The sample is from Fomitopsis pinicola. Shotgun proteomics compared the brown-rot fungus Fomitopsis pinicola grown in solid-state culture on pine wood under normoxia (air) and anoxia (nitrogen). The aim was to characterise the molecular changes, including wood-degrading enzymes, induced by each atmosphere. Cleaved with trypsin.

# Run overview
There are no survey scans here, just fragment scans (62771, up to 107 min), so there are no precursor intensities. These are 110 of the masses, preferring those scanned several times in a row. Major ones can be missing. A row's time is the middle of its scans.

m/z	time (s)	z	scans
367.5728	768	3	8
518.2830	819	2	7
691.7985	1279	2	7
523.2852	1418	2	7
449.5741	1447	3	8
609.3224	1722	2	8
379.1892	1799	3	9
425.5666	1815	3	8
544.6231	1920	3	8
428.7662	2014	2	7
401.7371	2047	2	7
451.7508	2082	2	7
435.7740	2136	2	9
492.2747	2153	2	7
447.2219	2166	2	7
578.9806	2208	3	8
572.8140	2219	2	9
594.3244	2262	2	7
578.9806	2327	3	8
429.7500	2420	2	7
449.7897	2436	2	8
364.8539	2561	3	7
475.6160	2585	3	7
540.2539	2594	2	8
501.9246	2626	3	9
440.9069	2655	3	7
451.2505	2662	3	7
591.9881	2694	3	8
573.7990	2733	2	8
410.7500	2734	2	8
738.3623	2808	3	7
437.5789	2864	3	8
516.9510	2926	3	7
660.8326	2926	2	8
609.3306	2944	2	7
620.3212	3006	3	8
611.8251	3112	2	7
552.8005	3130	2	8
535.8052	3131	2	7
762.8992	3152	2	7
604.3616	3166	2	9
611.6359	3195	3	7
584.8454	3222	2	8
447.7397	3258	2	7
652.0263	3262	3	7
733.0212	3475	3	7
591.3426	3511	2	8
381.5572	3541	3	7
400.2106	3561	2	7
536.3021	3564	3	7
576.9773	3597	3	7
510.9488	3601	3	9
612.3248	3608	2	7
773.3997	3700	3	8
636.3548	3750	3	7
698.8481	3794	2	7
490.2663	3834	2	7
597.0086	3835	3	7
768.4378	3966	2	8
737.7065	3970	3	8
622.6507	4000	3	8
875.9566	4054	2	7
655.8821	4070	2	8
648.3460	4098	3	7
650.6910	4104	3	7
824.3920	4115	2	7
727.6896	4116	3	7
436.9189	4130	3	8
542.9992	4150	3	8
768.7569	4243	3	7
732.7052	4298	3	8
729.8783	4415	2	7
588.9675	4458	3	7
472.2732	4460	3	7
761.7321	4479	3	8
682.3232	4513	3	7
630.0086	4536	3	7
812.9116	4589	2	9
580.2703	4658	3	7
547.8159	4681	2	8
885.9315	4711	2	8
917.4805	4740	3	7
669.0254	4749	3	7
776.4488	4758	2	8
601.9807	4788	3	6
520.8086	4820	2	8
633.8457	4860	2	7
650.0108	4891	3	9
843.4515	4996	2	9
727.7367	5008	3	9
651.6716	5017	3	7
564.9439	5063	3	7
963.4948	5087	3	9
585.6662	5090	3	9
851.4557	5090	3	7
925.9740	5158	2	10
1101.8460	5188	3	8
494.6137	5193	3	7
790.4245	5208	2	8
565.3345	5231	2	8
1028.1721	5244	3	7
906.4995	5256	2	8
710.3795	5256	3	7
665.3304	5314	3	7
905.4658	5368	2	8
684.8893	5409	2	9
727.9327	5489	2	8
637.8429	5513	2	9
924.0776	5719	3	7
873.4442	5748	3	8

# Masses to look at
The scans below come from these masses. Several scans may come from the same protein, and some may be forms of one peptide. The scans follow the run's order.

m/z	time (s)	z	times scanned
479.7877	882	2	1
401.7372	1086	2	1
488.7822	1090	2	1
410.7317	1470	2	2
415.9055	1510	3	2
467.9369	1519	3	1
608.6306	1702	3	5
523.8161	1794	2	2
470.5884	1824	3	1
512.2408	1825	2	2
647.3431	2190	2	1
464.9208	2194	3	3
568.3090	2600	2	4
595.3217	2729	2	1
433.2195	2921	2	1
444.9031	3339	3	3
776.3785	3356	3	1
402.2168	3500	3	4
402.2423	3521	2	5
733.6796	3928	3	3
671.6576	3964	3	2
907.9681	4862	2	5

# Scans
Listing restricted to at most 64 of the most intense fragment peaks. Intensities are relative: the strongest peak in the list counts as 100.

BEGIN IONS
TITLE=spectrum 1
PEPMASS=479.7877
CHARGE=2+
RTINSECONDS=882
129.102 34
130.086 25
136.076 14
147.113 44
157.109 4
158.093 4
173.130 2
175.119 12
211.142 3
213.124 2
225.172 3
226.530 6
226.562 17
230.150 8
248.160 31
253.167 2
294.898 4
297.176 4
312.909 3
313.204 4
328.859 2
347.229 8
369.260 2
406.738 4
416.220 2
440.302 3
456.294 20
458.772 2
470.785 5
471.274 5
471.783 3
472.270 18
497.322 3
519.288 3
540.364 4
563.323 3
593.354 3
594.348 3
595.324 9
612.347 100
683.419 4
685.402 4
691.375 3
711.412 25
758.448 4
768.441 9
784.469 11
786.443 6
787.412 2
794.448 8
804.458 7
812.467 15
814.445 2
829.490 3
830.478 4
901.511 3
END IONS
Assignments:
612.347 → b6
147.113 → y1
129.102 → y1-H2O
248.160 → y2
711.412 → b7
130.086 → y1-NH3
812.467 → b8
784.469 → y8-H2O
595.324 → b6-NH3
794.448 → b8-H2O
230.150 → y2-H2O
347.229 → y3
470.785 → precursor-H2O²⁺
471.274 → precursor-NH3²⁺
406.738 → b8²⁺
683.419 → a7
497.322 → b5
440.302 → b4
253.167 → b2-NH3
369.260 → b3
Plausible peptides: {"RLVAGDVTK": 0.99}
Protein: Protein kinase domain-containing protein (FOMPIDRAFT_1170595, S8DKX1, Fomitopsis schrenkii)

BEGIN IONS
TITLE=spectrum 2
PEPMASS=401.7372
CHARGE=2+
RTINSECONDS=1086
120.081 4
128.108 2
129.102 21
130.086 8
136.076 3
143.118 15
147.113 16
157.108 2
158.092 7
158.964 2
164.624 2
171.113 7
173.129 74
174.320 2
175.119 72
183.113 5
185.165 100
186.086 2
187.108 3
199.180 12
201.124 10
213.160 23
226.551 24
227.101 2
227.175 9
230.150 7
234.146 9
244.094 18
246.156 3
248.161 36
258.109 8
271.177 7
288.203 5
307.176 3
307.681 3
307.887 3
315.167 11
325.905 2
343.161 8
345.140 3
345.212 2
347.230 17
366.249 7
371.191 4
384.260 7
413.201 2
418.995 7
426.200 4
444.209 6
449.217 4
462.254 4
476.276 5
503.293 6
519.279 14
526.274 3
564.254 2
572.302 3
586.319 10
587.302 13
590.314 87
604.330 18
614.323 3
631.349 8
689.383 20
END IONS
Relative to scan 1, the neutral mass is about 156.10 Da lighter. Recurring here: scan 1's y1, y2 and y3. Moved by the same mass: that scan's b3 to 213.160 (b2 here).
Assignments:
185.165 → a2
590.314 → y6
173.129 → internal VT-CO
248.161 → y2
213.160 → b2
129.102 → y1-H2O
689.383 → y7
244.094 → internal AGD
347.230 → y3
147.113 → y1
143.118 → internal VA-CO
519.279 → y5
201.124 → internal VT
130.086 → y1-NH3
343.161 → internal VAGD
230.150 → y2-H2O
171.113 → internal VA
183.113 → internal VT-H2O
462.254 → y4
572.302 → y6-H2O
Plausible peptides: {"LVAGDVTK": 0.99}
Protein: Protein kinase domain-containing protein (FOMPIDRAFT_1170595, S8DKX1, Fomitopsis schrenkii)

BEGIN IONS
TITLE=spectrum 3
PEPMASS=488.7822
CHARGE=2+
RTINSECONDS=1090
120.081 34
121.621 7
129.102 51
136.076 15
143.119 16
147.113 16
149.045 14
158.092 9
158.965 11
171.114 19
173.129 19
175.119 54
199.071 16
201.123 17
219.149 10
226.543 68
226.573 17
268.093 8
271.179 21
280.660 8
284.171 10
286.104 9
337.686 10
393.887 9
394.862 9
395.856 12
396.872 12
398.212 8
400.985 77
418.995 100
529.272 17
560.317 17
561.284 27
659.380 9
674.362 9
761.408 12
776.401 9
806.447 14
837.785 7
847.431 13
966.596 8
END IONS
Assignments:
175.119 → y1
120.081 → immonium F
171.114 → b2
560.317 → y5
143.119 → a2
806.447 → y7
158.092 → y1-NH3
674.362 → b7
659.380 → y6
280.660 → y5²⁺
Plausible peptides: {"AVFVADAKR": 0.98}
Protein: Protein kinase domain-containing protein (FOMPIDRAFT_1170595, S8DKX1, Fomitopsis schrenkii)

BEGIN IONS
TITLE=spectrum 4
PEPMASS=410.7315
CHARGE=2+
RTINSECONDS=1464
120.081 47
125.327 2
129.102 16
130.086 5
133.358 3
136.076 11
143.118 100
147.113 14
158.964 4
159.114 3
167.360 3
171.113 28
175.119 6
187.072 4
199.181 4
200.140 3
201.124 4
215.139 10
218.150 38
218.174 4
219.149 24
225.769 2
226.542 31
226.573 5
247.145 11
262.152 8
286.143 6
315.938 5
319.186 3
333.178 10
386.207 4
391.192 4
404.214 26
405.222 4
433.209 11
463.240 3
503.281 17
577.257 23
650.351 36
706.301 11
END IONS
Relative to scan 3, this peptide measures about 156.10 Da lighter. Recurring here: scan 3's b2. Shifted by that mass: scan 3's y5 to 404.214 (y4 here), y6 to 503.281 (y5 here), y7 to 650.351 (y6 here).
Assignments:
143.118 → a2
120.081 → immonium F
218.150 → y2
650.351 → y6
171.113 → b2
404.214 → y4
219.149 → internal VF-CO
503.281 → y5
129.102 → y1-H2O
147.113 → y1
247.145 → internal VF
433.209 → internal FVAD
333.178 → y3
130.086 → y1-NH3
201.124 → y2-NH3
386.207 → y4-H2O
187.072 → internal AD
200.140 → y2-H2O
Plausible peptides: {"AVFVADAK": 0.99}
Protein: Protein kinase domain-containing protein (FOMPIDRAFT_1170595, S8DKX1, Fomitopsis schrenkii)

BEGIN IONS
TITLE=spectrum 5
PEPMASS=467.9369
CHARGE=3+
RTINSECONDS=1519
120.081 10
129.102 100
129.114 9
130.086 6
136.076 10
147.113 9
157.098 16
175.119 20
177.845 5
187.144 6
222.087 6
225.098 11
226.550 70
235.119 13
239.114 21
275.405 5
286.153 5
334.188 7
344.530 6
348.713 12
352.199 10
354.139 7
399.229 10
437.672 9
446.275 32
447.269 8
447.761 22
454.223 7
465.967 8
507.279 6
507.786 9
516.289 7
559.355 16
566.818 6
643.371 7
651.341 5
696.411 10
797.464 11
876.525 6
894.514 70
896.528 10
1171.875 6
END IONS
Assignments:
129.102 → a2
894.514 → y8
446.275 → y4
447.761 → y8²⁺
239.114 → internal TH
175.119 → y1
559.355 → y5
157.098 → b2
235.119 → internal HP
348.713 → y6²⁺
797.464 → y7
352.199 → internal LTH
696.411 → y6
399.229 → y7²⁺
129.114 → immonium R
507.786 → y9-NH3²⁺
334.188 → internal LTH-H2O
516.289 → y9²⁺
566.818 → y10²⁺
507.279 → y9-H2O²⁺
Plausible peptides: {"GVLTHPTHIASLR": 0.99}
Protein: Protein kinase domain-containing protein (FOMPIDRAFT_1170595, S8DKX1, Fomitopsis schrenkii)

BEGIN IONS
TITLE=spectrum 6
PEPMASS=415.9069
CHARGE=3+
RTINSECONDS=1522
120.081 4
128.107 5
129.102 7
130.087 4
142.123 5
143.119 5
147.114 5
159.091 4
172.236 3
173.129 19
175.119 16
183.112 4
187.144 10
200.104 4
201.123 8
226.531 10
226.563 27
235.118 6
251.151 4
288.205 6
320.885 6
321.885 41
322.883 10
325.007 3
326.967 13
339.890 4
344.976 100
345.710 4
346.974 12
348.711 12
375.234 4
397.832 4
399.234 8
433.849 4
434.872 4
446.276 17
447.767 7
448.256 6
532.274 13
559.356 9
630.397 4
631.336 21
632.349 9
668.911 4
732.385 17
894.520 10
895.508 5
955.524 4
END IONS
Compared with scan 5, this peptide measures about 156.09 Da lighter. Recurring here: scan 5's y1, y4, y5, y6²⁺, y7²⁺, y8 and y8²⁺.
Assignments:
446.276 → y4
175.119 → y1
348.711 → y6²⁺
894.520 → y8
187.144 → a2
559.356 → y5
399.234 → y7²⁺
447.767 → y8²⁺
288.205 → y2
375.234 → y3
Plausible peptides: {"LTHPTHIASLR": 0.99}
Protein: Protein kinase domain-containing protein (FOMPIDRAFT_1170595, S8DKX1, Fomitopsis schrenkii)

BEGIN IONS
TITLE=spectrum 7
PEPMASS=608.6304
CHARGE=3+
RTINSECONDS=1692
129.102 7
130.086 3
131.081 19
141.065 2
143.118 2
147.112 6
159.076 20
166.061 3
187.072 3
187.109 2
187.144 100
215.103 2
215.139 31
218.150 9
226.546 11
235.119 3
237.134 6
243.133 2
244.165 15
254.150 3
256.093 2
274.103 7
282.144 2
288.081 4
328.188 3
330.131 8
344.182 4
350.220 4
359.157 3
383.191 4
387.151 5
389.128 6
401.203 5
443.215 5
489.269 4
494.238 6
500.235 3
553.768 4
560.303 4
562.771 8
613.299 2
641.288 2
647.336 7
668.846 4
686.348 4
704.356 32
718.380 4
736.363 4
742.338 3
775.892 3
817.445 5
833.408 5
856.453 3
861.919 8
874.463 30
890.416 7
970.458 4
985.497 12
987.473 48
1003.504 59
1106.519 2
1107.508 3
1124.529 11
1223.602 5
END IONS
Assignments:
987.473 → y9
159.076 → b2
131.081 → a2
1124.529 → y10
218.150 → y2
562.771 → y10²⁺
861.919 → y16²⁺
330.131 → internal DDV
129.102 → y1-H2O
274.103 → b3
890.416 → y8
147.112 → y1
237.134 → internal VH
494.238 → y9²⁺
389.128 → b4
1223.602 → y11
387.151 → internal GDDV
443.215 → internal DDVI
833.408 → y15²⁺
350.220 → internal IVH
288.081 → internal GDD
718.380 → y13²⁺
553.768 → y10-H2O²⁺
668.846 → y12²⁺
970.458 → y9-NH3
130.086 → y1-NH3
328.188 → internal DVI
775.892 → y14²⁺
235.119 → internal HP
1107.508 → y10-NH3
187.109 → internal SV
215.103 → internal DV
256.093 → b3-H2O
1106.519 → y10-H2O
641.288 → internal PSVNNE
141.065 → b2-H2O
Plausible peptides: {"TGDDVIVHPSVNNEEAK": 0.99}
Protein: Thioredoxin domain-containing protein (FOMPIDRAFT_1025585, S8DRG3, Fomitopsis schrenkii)
Probable co-eluting peptide: TIEGLGSASGTPK (2+), giving b2 215.139, y2 244.165, b3 344.182, b4 401.203, y5 489.269, y6 560.303, y7 647.336, y8 704.356, y9 817.445, y10 874.463, y11 1003.504

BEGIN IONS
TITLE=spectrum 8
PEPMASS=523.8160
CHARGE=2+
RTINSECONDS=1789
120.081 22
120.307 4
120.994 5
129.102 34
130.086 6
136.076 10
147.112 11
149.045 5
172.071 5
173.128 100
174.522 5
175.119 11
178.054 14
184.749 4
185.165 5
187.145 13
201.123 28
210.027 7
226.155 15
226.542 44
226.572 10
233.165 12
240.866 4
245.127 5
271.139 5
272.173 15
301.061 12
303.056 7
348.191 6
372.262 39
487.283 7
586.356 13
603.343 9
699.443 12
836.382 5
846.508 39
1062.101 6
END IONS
Assignments:
173.128 → a2
372.262 → y3
846.508 → y7
129.102 → y1-H2O
201.123 → b2
120.081 → immonium F
226.155 → internal PK
586.356 → y5
699.443 → y6
147.112 → y1
487.283 → y4
130.086 → y1-NH3
348.191 → b3
Plausible peptides: {"TVFIVDPKK": 0.95}
Protein: Thioredoxin domain-containing protein (FOMPIDRAFT_1025585, S8DRG3, Fomitopsis schrenkii)

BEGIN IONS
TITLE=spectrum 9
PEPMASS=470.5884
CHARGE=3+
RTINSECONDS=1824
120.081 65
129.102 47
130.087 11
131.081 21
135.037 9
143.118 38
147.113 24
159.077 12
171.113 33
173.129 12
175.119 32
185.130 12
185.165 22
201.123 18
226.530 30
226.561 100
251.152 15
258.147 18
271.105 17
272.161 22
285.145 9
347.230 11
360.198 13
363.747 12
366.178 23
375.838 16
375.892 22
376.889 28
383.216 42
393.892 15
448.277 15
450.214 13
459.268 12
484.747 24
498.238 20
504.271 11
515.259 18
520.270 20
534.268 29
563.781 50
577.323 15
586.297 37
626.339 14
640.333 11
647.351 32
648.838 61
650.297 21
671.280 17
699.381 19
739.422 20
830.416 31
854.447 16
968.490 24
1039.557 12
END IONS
Assignments:
648.838 → y12²⁺
563.781 → y10²⁺
383.216 → y3
143.118 → a2
171.113 → b2
175.119 → y1
484.747 → y8²⁺
968.490 → y8
272.161 → internal LSA
739.422 → y6
520.270 → y9²⁺
498.238 → y4
258.147 → internal GLS
854.447 → y7
626.339 → y5
640.333 → y12-NH3²⁺
Plausible peptides: {"IGLSANDLKDHAR": 0.99}
Protein: Thioredoxin domain-containing protein (FOMPIDRAFT_1025585, S8DRG3, Fomitopsis schrenkii)

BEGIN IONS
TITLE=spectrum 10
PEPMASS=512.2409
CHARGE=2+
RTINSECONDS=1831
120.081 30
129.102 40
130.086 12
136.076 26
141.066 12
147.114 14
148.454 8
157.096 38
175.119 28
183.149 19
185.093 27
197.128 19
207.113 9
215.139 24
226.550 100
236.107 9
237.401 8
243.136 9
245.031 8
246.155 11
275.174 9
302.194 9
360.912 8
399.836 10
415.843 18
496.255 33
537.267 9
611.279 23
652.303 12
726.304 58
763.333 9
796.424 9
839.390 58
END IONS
Assignments:
726.304 → y6
839.390 → y7
157.096 → a2
496.255 → y4
175.119 → y1
185.093 → b2
136.076 → immonium Y
611.279 → y5
Plausible peptides: {"SPLDDTGYR": 0.99}
Protein: Protein kinase domain-containing protein (FOMPIDRAFT_1170595, S8DKX1, Fomitopsis schrenkii)

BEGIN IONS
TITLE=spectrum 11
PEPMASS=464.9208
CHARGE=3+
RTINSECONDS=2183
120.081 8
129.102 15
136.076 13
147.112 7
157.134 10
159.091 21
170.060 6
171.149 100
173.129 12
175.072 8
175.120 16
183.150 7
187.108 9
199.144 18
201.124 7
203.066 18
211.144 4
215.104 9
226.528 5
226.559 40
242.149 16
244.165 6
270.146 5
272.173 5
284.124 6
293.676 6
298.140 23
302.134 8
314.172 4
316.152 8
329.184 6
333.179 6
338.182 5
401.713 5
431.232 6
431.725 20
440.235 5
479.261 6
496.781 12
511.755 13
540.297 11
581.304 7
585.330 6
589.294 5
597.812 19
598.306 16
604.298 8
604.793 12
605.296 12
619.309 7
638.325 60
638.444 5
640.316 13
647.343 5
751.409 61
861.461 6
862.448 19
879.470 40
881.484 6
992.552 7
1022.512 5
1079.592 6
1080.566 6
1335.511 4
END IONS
Assignments:
171.149 → a2
751.409 → y6
638.325 → y5
879.470 → y7
298.140 → internal DSL-H2O
431.725 → y7-NH3²⁺
597.812 → y10²⁺
862.448 → y7-NH3
199.144 → b2
203.066 → internal DS
242.149 → internal LQ
175.120 → y1
136.076 → immonium Y
496.781 → y8²⁺
173.129 → internal SL-CO
540.297 → y9²⁺
187.108 → internal VD-CO
215.104 → internal VD
302.134 → internal VDS
316.152 → internal DSL
175.072 → internal DS-CO
992.552 → y8
581.304 → y4
201.124 → internal SL
431.232 → y7-H2O²⁺
861.461 → y7-H2O
1079.592 → y9
329.184 → internal SLQ
284.124 → internal VDS-H2O
440.235 → y7²⁺
338.182 → y2
589.294 → y10-NH3²⁺
647.343 → y11²⁺
314.172 → b3
Plausible peptides: {"VVDSLQLGDKYR": 0.99}
Protein: Thioredoxin domain-containing protein (FOMPIDRAFT_1025585, S8DRG3, Fomitopsis schrenkii)

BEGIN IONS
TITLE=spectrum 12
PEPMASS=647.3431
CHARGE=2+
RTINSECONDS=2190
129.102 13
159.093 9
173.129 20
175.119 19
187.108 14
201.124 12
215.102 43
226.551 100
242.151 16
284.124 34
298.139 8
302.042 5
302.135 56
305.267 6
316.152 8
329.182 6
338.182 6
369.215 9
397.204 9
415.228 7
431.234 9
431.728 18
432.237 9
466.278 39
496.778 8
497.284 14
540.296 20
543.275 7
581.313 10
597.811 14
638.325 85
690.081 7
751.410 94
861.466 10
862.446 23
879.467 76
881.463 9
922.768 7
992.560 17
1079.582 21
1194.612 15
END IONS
Against scan 11, the neutral mass is about 99.07 Da lighter. Recurring here: that scan's y5, y6, y7, y8, y8²⁺, y9, y9²⁺ and y10²⁺. Moved by the same mass: that scan's b3 to 215.102 (b2 here).
Assignments:
751.410 → y6
638.325 → y5
879.467 → y7
302.135 → b3
215.102 → b2
466.278 → y3
284.124 → b3-H2O
862.446 → y7-NH3
1079.582 → y9
540.296 → y9²⁺
173.129 → internal SL-CO
175.119 → y1
431.728 → y7-NH3²⁺
992.560 → y8
242.151 → internal LQ
1194.612 → y10
187.108 → a2
597.811 → y10²⁺
201.124 → internal SL
861.466 → y7-H2O
397.204 → b4-H2O
431.234 → y7-H2O²⁺
496.778 → y8²⁺
316.152 → internal DSL
298.139 → internal DSL-H2O
543.275 → b5
329.182 → internal SLQ
338.182 → y2
Plausible peptides: {"VDSLQLGDKYR": 0.99}
Protein: Thioredoxin domain-containing protein (FOMPIDRAFT_1025585, S8DRG3, Fomitopsis schrenkii)

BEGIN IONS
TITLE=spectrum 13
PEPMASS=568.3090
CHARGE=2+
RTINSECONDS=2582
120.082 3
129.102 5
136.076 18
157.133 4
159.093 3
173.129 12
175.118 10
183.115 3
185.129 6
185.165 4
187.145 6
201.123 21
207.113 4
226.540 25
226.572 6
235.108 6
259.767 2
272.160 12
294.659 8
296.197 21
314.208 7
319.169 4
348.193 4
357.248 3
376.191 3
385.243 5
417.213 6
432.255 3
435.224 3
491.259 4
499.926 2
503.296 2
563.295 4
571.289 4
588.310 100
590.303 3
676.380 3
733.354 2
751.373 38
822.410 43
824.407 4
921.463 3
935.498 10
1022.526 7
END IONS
Assignments:
588.310 → y6
822.410 → y8
751.373 → y7
296.197 → b3-H2O
201.123 → b2
136.076 → immonium Y
173.129 → a2
272.160 → internal SIA
935.498 → y9
175.118 → y1
294.659 → y6²⁺
314.208 → b3
1022.526 → y10
235.108 → internal AY
185.129 → internal IA
385.243 → b4
491.259 → y5
348.193 → internal IAY
207.113 → internal AY-CO
571.289 → y6-NH3
157.133 → internal IA-CO
183.115 → b2-H2O
376.191 → y7²⁺
435.224 → internal SIAY
357.248 → a4
Plausible peptides: {"LSIAYPASTGR": 0.99}
Protein: Thioredoxin domain-containing protein (FOMPIDRAFT_1025585, S8DRG3, Fomitopsis schrenkii)

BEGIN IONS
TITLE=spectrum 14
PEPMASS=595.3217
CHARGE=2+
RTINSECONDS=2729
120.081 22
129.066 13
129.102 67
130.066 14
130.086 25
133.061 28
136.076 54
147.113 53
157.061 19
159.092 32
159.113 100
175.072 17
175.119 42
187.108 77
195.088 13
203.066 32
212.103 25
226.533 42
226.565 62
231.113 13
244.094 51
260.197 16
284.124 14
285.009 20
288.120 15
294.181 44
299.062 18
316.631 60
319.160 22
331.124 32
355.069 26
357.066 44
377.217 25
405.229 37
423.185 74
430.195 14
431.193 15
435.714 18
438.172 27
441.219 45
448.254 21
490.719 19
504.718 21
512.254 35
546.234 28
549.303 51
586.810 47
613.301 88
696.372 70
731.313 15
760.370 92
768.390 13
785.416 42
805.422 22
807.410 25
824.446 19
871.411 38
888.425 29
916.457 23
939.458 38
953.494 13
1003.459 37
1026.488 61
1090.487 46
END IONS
Assignments:
586.810 → precursor-NH3²⁺
785.416 → b7
175.119 → y1
405.229 → y3
916.457 → b8
805.422 → y7
768.390 → b7-NH3
Plausible peptides: {"RIDALTDMVR": 0.90}
Protein: Protein kinase domain-containing protein (FOMPIDRAFT_1170595, S8DKX1, Fomitopsis schrenkii)
Probable co-eluting peptide: VSDQFTAM[+15.9949]FK (2+), giving y1 147.113, b2 187.108, y2 294.181, b4 430.195, y3 441.219, y4 512.254, y5 613.301, y6 760.370, y7 888.425, y8 1003.459, y9 1090.487

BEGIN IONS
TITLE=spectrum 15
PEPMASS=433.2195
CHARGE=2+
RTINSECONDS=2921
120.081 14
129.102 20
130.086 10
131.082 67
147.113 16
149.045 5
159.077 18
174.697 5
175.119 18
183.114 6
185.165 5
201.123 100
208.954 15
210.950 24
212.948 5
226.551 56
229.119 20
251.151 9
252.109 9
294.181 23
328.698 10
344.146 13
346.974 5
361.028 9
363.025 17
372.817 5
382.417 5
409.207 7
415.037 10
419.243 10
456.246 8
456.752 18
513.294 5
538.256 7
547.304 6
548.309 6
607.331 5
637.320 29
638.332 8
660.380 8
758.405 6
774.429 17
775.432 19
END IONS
Assignments:
201.123 → a2
637.320 → y5
294.181 → y2
129.102 → y1-H2O
229.119 → b2
147.113 → y1
120.081 → immonium F
344.146 → internal VED
130.086 → y1-NH3
538.256 → y4
409.207 → y3
Plausible peptides: {"DIVEDFK": 0.50, "DLVEDFK": 0.50}
These differ only by I and L, which have the same mass.
Protein: Keratin, type II cytoskeletal 5 (KRT5, P13647, Homo sapiens) (or a close relative), a common contaminant

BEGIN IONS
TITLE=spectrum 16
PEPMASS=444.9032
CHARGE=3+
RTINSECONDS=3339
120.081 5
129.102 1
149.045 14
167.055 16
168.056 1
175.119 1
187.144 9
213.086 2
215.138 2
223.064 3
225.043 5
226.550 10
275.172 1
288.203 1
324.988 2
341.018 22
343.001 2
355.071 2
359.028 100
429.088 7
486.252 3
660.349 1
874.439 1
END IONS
Assignments:
187.144 → a2
120.081 → immonium F
486.252 → y8²⁺
215.138 → b2
660.349 → y5
874.439 → y7
275.172 → y2
Plausible peptides: {"TLFPDVTFHKQ": 0.90}
Protein: Thioredoxin domain-containing protein (FOMPIDRAFT_1025585, S8DRG3, Fomitopsis schrenkii)

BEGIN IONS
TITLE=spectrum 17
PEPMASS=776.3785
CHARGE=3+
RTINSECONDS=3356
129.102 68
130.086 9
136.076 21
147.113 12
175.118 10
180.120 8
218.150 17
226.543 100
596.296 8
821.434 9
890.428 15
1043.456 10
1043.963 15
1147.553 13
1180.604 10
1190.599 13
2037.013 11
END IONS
Assignments:
129.102 → y1-H2O
136.076 → immonium Y
218.150 → y2
1043.963 → y18²⁺ isotope
890.428 → y8
1147.553 → y10
147.113 → y1
1180.604 → b10
1043.456 → y18²⁺
821.434 → b7
130.086 → y1-NH3
Plausible peptides: {"KISTLYDMLDEQDATNRDAK": 0.90}
Protein: Thioredoxin domain-containing protein (FOMPIDRAFT_1025585, S8DRG3, Fomitopsis schrenkii)

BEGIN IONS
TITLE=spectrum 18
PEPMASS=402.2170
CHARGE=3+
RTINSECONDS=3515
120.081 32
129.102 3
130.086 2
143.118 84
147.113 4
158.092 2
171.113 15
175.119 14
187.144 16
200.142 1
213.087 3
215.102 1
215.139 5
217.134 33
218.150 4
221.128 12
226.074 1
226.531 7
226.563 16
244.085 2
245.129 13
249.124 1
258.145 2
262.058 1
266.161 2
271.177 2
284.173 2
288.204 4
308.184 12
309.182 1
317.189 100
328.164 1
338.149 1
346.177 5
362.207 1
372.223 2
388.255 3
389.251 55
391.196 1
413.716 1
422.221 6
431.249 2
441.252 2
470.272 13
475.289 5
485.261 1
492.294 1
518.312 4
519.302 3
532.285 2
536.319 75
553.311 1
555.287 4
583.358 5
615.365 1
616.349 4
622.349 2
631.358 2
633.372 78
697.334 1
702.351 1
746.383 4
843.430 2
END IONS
Relative to scan 16, this peptide measures about 128.06 Da lighter. Shared peaks include that scan's b2. Shifted by that mass, divided by the ion's charge: scan 16's y2 to 147.113 (y1 here), y5 to 532.285 (y4 here), y7 to 746.383 (y6 here), y8²⁺ to 422.221 (y7²⁺ here).
Assignments:
120.081 → immonium F
187.144 → a2
422.221 → y7²⁺
215.139 → b2
147.113 → y1
746.383 → y6
129.102 → y1-H2O
284.173 → y2
532.285 → y4
130.086 → y1-NH3
843.430 → y7
631.358 → y5
266.161 → y2-H2O
441.252 → b4-H2O
362.207 → b3
Plausible peptides: {"TLFPDVTFHK": 0.90}
Protein: Thioredoxin domain-containing protein (FOMPIDRAFT_1025585, S8DRG3, Fomitopsis schrenkii)

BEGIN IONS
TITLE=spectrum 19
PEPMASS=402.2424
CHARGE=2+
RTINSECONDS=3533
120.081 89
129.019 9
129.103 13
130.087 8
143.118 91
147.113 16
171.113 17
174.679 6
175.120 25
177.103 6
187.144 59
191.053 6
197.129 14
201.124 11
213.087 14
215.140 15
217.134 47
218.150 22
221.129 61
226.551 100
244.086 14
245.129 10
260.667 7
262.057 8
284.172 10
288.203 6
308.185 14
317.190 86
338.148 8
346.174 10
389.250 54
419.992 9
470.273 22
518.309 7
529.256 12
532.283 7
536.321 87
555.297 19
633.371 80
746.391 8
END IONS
Assignments:
143.118 → a2
120.081 → immonium F
536.321 → y4
317.190 → y5²⁺
633.371 → y5
187.144 → internal TI-CO
389.250 → y3
217.134 → internal PF-CO
175.120 → y1
171.113 → b2
215.140 → internal TI
197.129 → internal TI-H2O
308.185 → y5-H2O²⁺
245.129 → internal PF
346.174 → internal PFT
518.309 → y4-H2O
288.203 → y2
Plausible peptides: {"GLPFTIR": 0.99}
Protein: Thioredoxin domain-containing protein (FOMPIDRAFT_1025585, S8DRG3, Fomitopsis schrenkii)

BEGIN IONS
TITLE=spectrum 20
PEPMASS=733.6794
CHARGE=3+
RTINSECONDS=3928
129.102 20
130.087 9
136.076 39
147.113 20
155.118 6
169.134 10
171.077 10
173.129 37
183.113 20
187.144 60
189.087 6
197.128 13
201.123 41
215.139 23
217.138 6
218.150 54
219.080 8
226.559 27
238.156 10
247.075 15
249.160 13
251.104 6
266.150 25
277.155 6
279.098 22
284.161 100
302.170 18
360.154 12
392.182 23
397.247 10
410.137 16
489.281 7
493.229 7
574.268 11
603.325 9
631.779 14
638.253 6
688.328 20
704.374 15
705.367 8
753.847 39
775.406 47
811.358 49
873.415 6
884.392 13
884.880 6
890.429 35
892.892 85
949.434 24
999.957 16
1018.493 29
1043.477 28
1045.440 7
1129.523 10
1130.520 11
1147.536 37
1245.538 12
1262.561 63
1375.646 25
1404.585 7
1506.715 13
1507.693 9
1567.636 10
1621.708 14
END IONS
Relative to scan 17, the neutral mass is about 128.10 Da lighter. Recurring here: scan 17's y1, y2, y8, y10 and y18²⁺.
Assignments:
284.161 → b3-H2O
892.892 → y15²⁺
1262.561 → y11
187.144 → internal TL-CO
218.150 → y2
811.358 → y14²⁺
775.406 → y7
201.123 → b2
136.076 → immonium Y
753.847 → y13²⁺
1147.536 → y10
173.129 → a2
890.429 → y8
1018.493 → y9
1043.477 → y18²⁺
1375.646 → y12
949.434 → y16²⁺
215.139 → internal TL
392.182 → internal LYD
279.098 → internal YD
129.102 → y1-H2O
688.328 → y12²⁺
183.113 → b2-H2O
147.113 → y1
302.170 → b3
410.137 → internal YDM
999.957 → y17²⁺
704.374 → y6
247.075 → internal DM
631.779 → y11²⁺
1621.708 → y14
249.160 → internal LY-CO
197.128 → internal TL-H2O
1245.538 → y11-NH3
574.268 → y10²⁺
1130.520 → y10-NH3
171.077 → internal ST-H2O
1129.523 → y10-H2O
397.247 → b4-H2O
603.325 → y5
130.087 → y1-NH3
219.080 → internal DM-CO
493.229 → internal TLYD
489.281 → y4
251.104 → internal YD-CO
189.087 → internal ST
277.155 → internal LY
873.415 → y8-NH3
Plausible peptides: {"ISTLYDMLDEQDATNRDAK": 0.99}
Protein: Thioredoxin domain-containing protein (FOMPIDRAFT_1025585, S8DRG3, Fomitopsis schrenkii)

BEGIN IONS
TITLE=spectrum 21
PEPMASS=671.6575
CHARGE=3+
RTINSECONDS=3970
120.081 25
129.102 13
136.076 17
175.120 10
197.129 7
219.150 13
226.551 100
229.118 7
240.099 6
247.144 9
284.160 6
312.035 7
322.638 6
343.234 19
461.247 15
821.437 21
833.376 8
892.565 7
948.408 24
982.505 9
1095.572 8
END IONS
Assignments:
948.408 → y8
821.437 → b7
136.076 → immonium Y
461.247 → y4
175.120 → y1
833.376 → y7
Plausible peptides: {"KISTLYDMLDEQDATNR": 0.90}
Protein: Thioredoxin domain-containing protein (FOMPIDRAFT_1025585, S8DRG3, Fomitopsis schrenkii)

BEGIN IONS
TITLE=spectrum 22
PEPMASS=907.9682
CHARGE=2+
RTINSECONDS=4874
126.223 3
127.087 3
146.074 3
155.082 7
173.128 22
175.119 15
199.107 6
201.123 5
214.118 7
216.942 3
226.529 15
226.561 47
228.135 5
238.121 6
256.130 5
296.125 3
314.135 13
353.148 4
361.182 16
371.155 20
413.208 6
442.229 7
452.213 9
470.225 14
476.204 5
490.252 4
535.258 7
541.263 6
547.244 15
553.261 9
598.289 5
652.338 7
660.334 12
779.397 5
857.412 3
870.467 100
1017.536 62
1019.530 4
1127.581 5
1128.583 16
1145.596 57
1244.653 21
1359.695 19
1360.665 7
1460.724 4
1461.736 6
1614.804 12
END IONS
Assignments:
870.467 → y8
1017.536 → y9
1145.596 → y10
173.128 → a2
1244.653 → y11
371.155 → internal GPTD
1359.695 → y12
1128.583 → y10-NH3
361.182 → y3
175.119 → y1
547.244 → y5
314.135 → internal PTD
660.334 → y6
1614.804 → y15
553.261 → b6-H2O
155.082 → internal GP
652.338 → b7-H2O
541.263 → internal PTDVQ
1461.736 → y13 isotope
238.121 → internal GPT-H2O
199.107 → internal PT
779.397 → y14²⁺
476.204 → y4
201.123 → b2
1127.581 → y10-H2O
228.135 → internal VQ
256.130 → internal GPT
1460.724 → y13
127.087 → internal GP-CO
296.125 → internal PTD-H2O
Plausible peptides: {"TVGPTDVQFPIIADADR": 0.99}
Protein: Thioredoxin domain-containing protein (FOMPIDRAFT_1025585, S8DRG3, Fomitopsis schrenkii)

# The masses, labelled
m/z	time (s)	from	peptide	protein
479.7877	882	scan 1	RLVAGDVTK	Protein kinase domain-containing protein (S8DKX1)
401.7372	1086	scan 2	LVAGDVTK	Protein kinase domain-containing protein (S8DKX1)
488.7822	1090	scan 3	AVFVADAKR	Protein kinase domain-containing protein (S8DKX1)
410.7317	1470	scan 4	AVFVADAK	Protein kinase domain-containing protein (S8DKX1)
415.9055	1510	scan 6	LTHPTHIASLR	Protein kinase domain-containing protein (S8DKX1)
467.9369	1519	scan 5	GVLTHPTHIASLR	Protein kinase domain-containing protein (S8DKX1)
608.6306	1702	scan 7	TGDDVIVHPSVNNEEAK	Thioredoxin domain-containing protein (S8DRG3)
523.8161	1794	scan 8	TVFIVDPKK	Thioredoxin domain-containing protein (S8DRG3)
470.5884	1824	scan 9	IGLSANDLKDHAR	Thioredoxin domain-containing protein (S8DRG3)
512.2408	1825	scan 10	SPLDDTGYR	Protein kinase domain-containing protein (S8DKX1)
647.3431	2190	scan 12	VDSLQLGDKYR	Thioredoxin domain-containing protein (S8DRG3)
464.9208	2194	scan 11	VVDSLQLGDKYR	Thioredoxin domain-containing protein (S8DRG3)
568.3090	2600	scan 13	LSIAYPASTGR	Thioredoxin domain-containing protein (S8DRG3)
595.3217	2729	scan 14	RIDALTDMVR	Protein kinase domain-containing protein (S8DKX1)
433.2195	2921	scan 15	DIVEDFK (I or L uncertain)	KRT5 of Homo sapiens (or a close relative), a contaminant
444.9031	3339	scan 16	TLFPDVTFHKQ	Thioredoxin domain-containing protein (S8DRG3)
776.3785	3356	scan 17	KISTLYDMLDEQDATNRDAK	Thioredoxin domain-containing protein (S8DRG3)
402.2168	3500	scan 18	TLFPDVTFHK	Thioredoxin domain-containing protein (S8DRG3)
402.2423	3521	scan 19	GLPFTIR	Thioredoxin domain-containing protein (S8DRG3)
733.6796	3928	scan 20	ISTLYDMLDEQDATNRDAK	Thioredoxin domain-containing protein (S8DRG3)
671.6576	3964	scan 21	KISTLYDMLDEQDATNR	Thioredoxin domain-containing protein (S8DRG3)
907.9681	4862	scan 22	TVGPTDVQFPIIADADR	Thioredoxin domain-containing protein (S8DRG3)

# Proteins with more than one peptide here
- Scans 1, 2, 3, 4, 5, 6, 10 and 14: 8 peptides of Protein kinase domain-containing protein (FOMPIDRAFT_1170595, S8DKX1, Fomitopsis schrenkii). These scans cover residues 140-149, 273-281, 361-378 and 436-448 of its 535 residues.
- Scans 7, 8, 9, 11, 12, 13, 16, 17, 18, 19, 20, 21 and 22: 13 peptides of Thioredoxin domain-containing protein (FOMPIDRAFT_1025585, S8DRG3, Fomitopsis schrenkii). These scans cover residues 69-81, 93-145, 149-159, 167-178 and 187-214 of its 224 residues.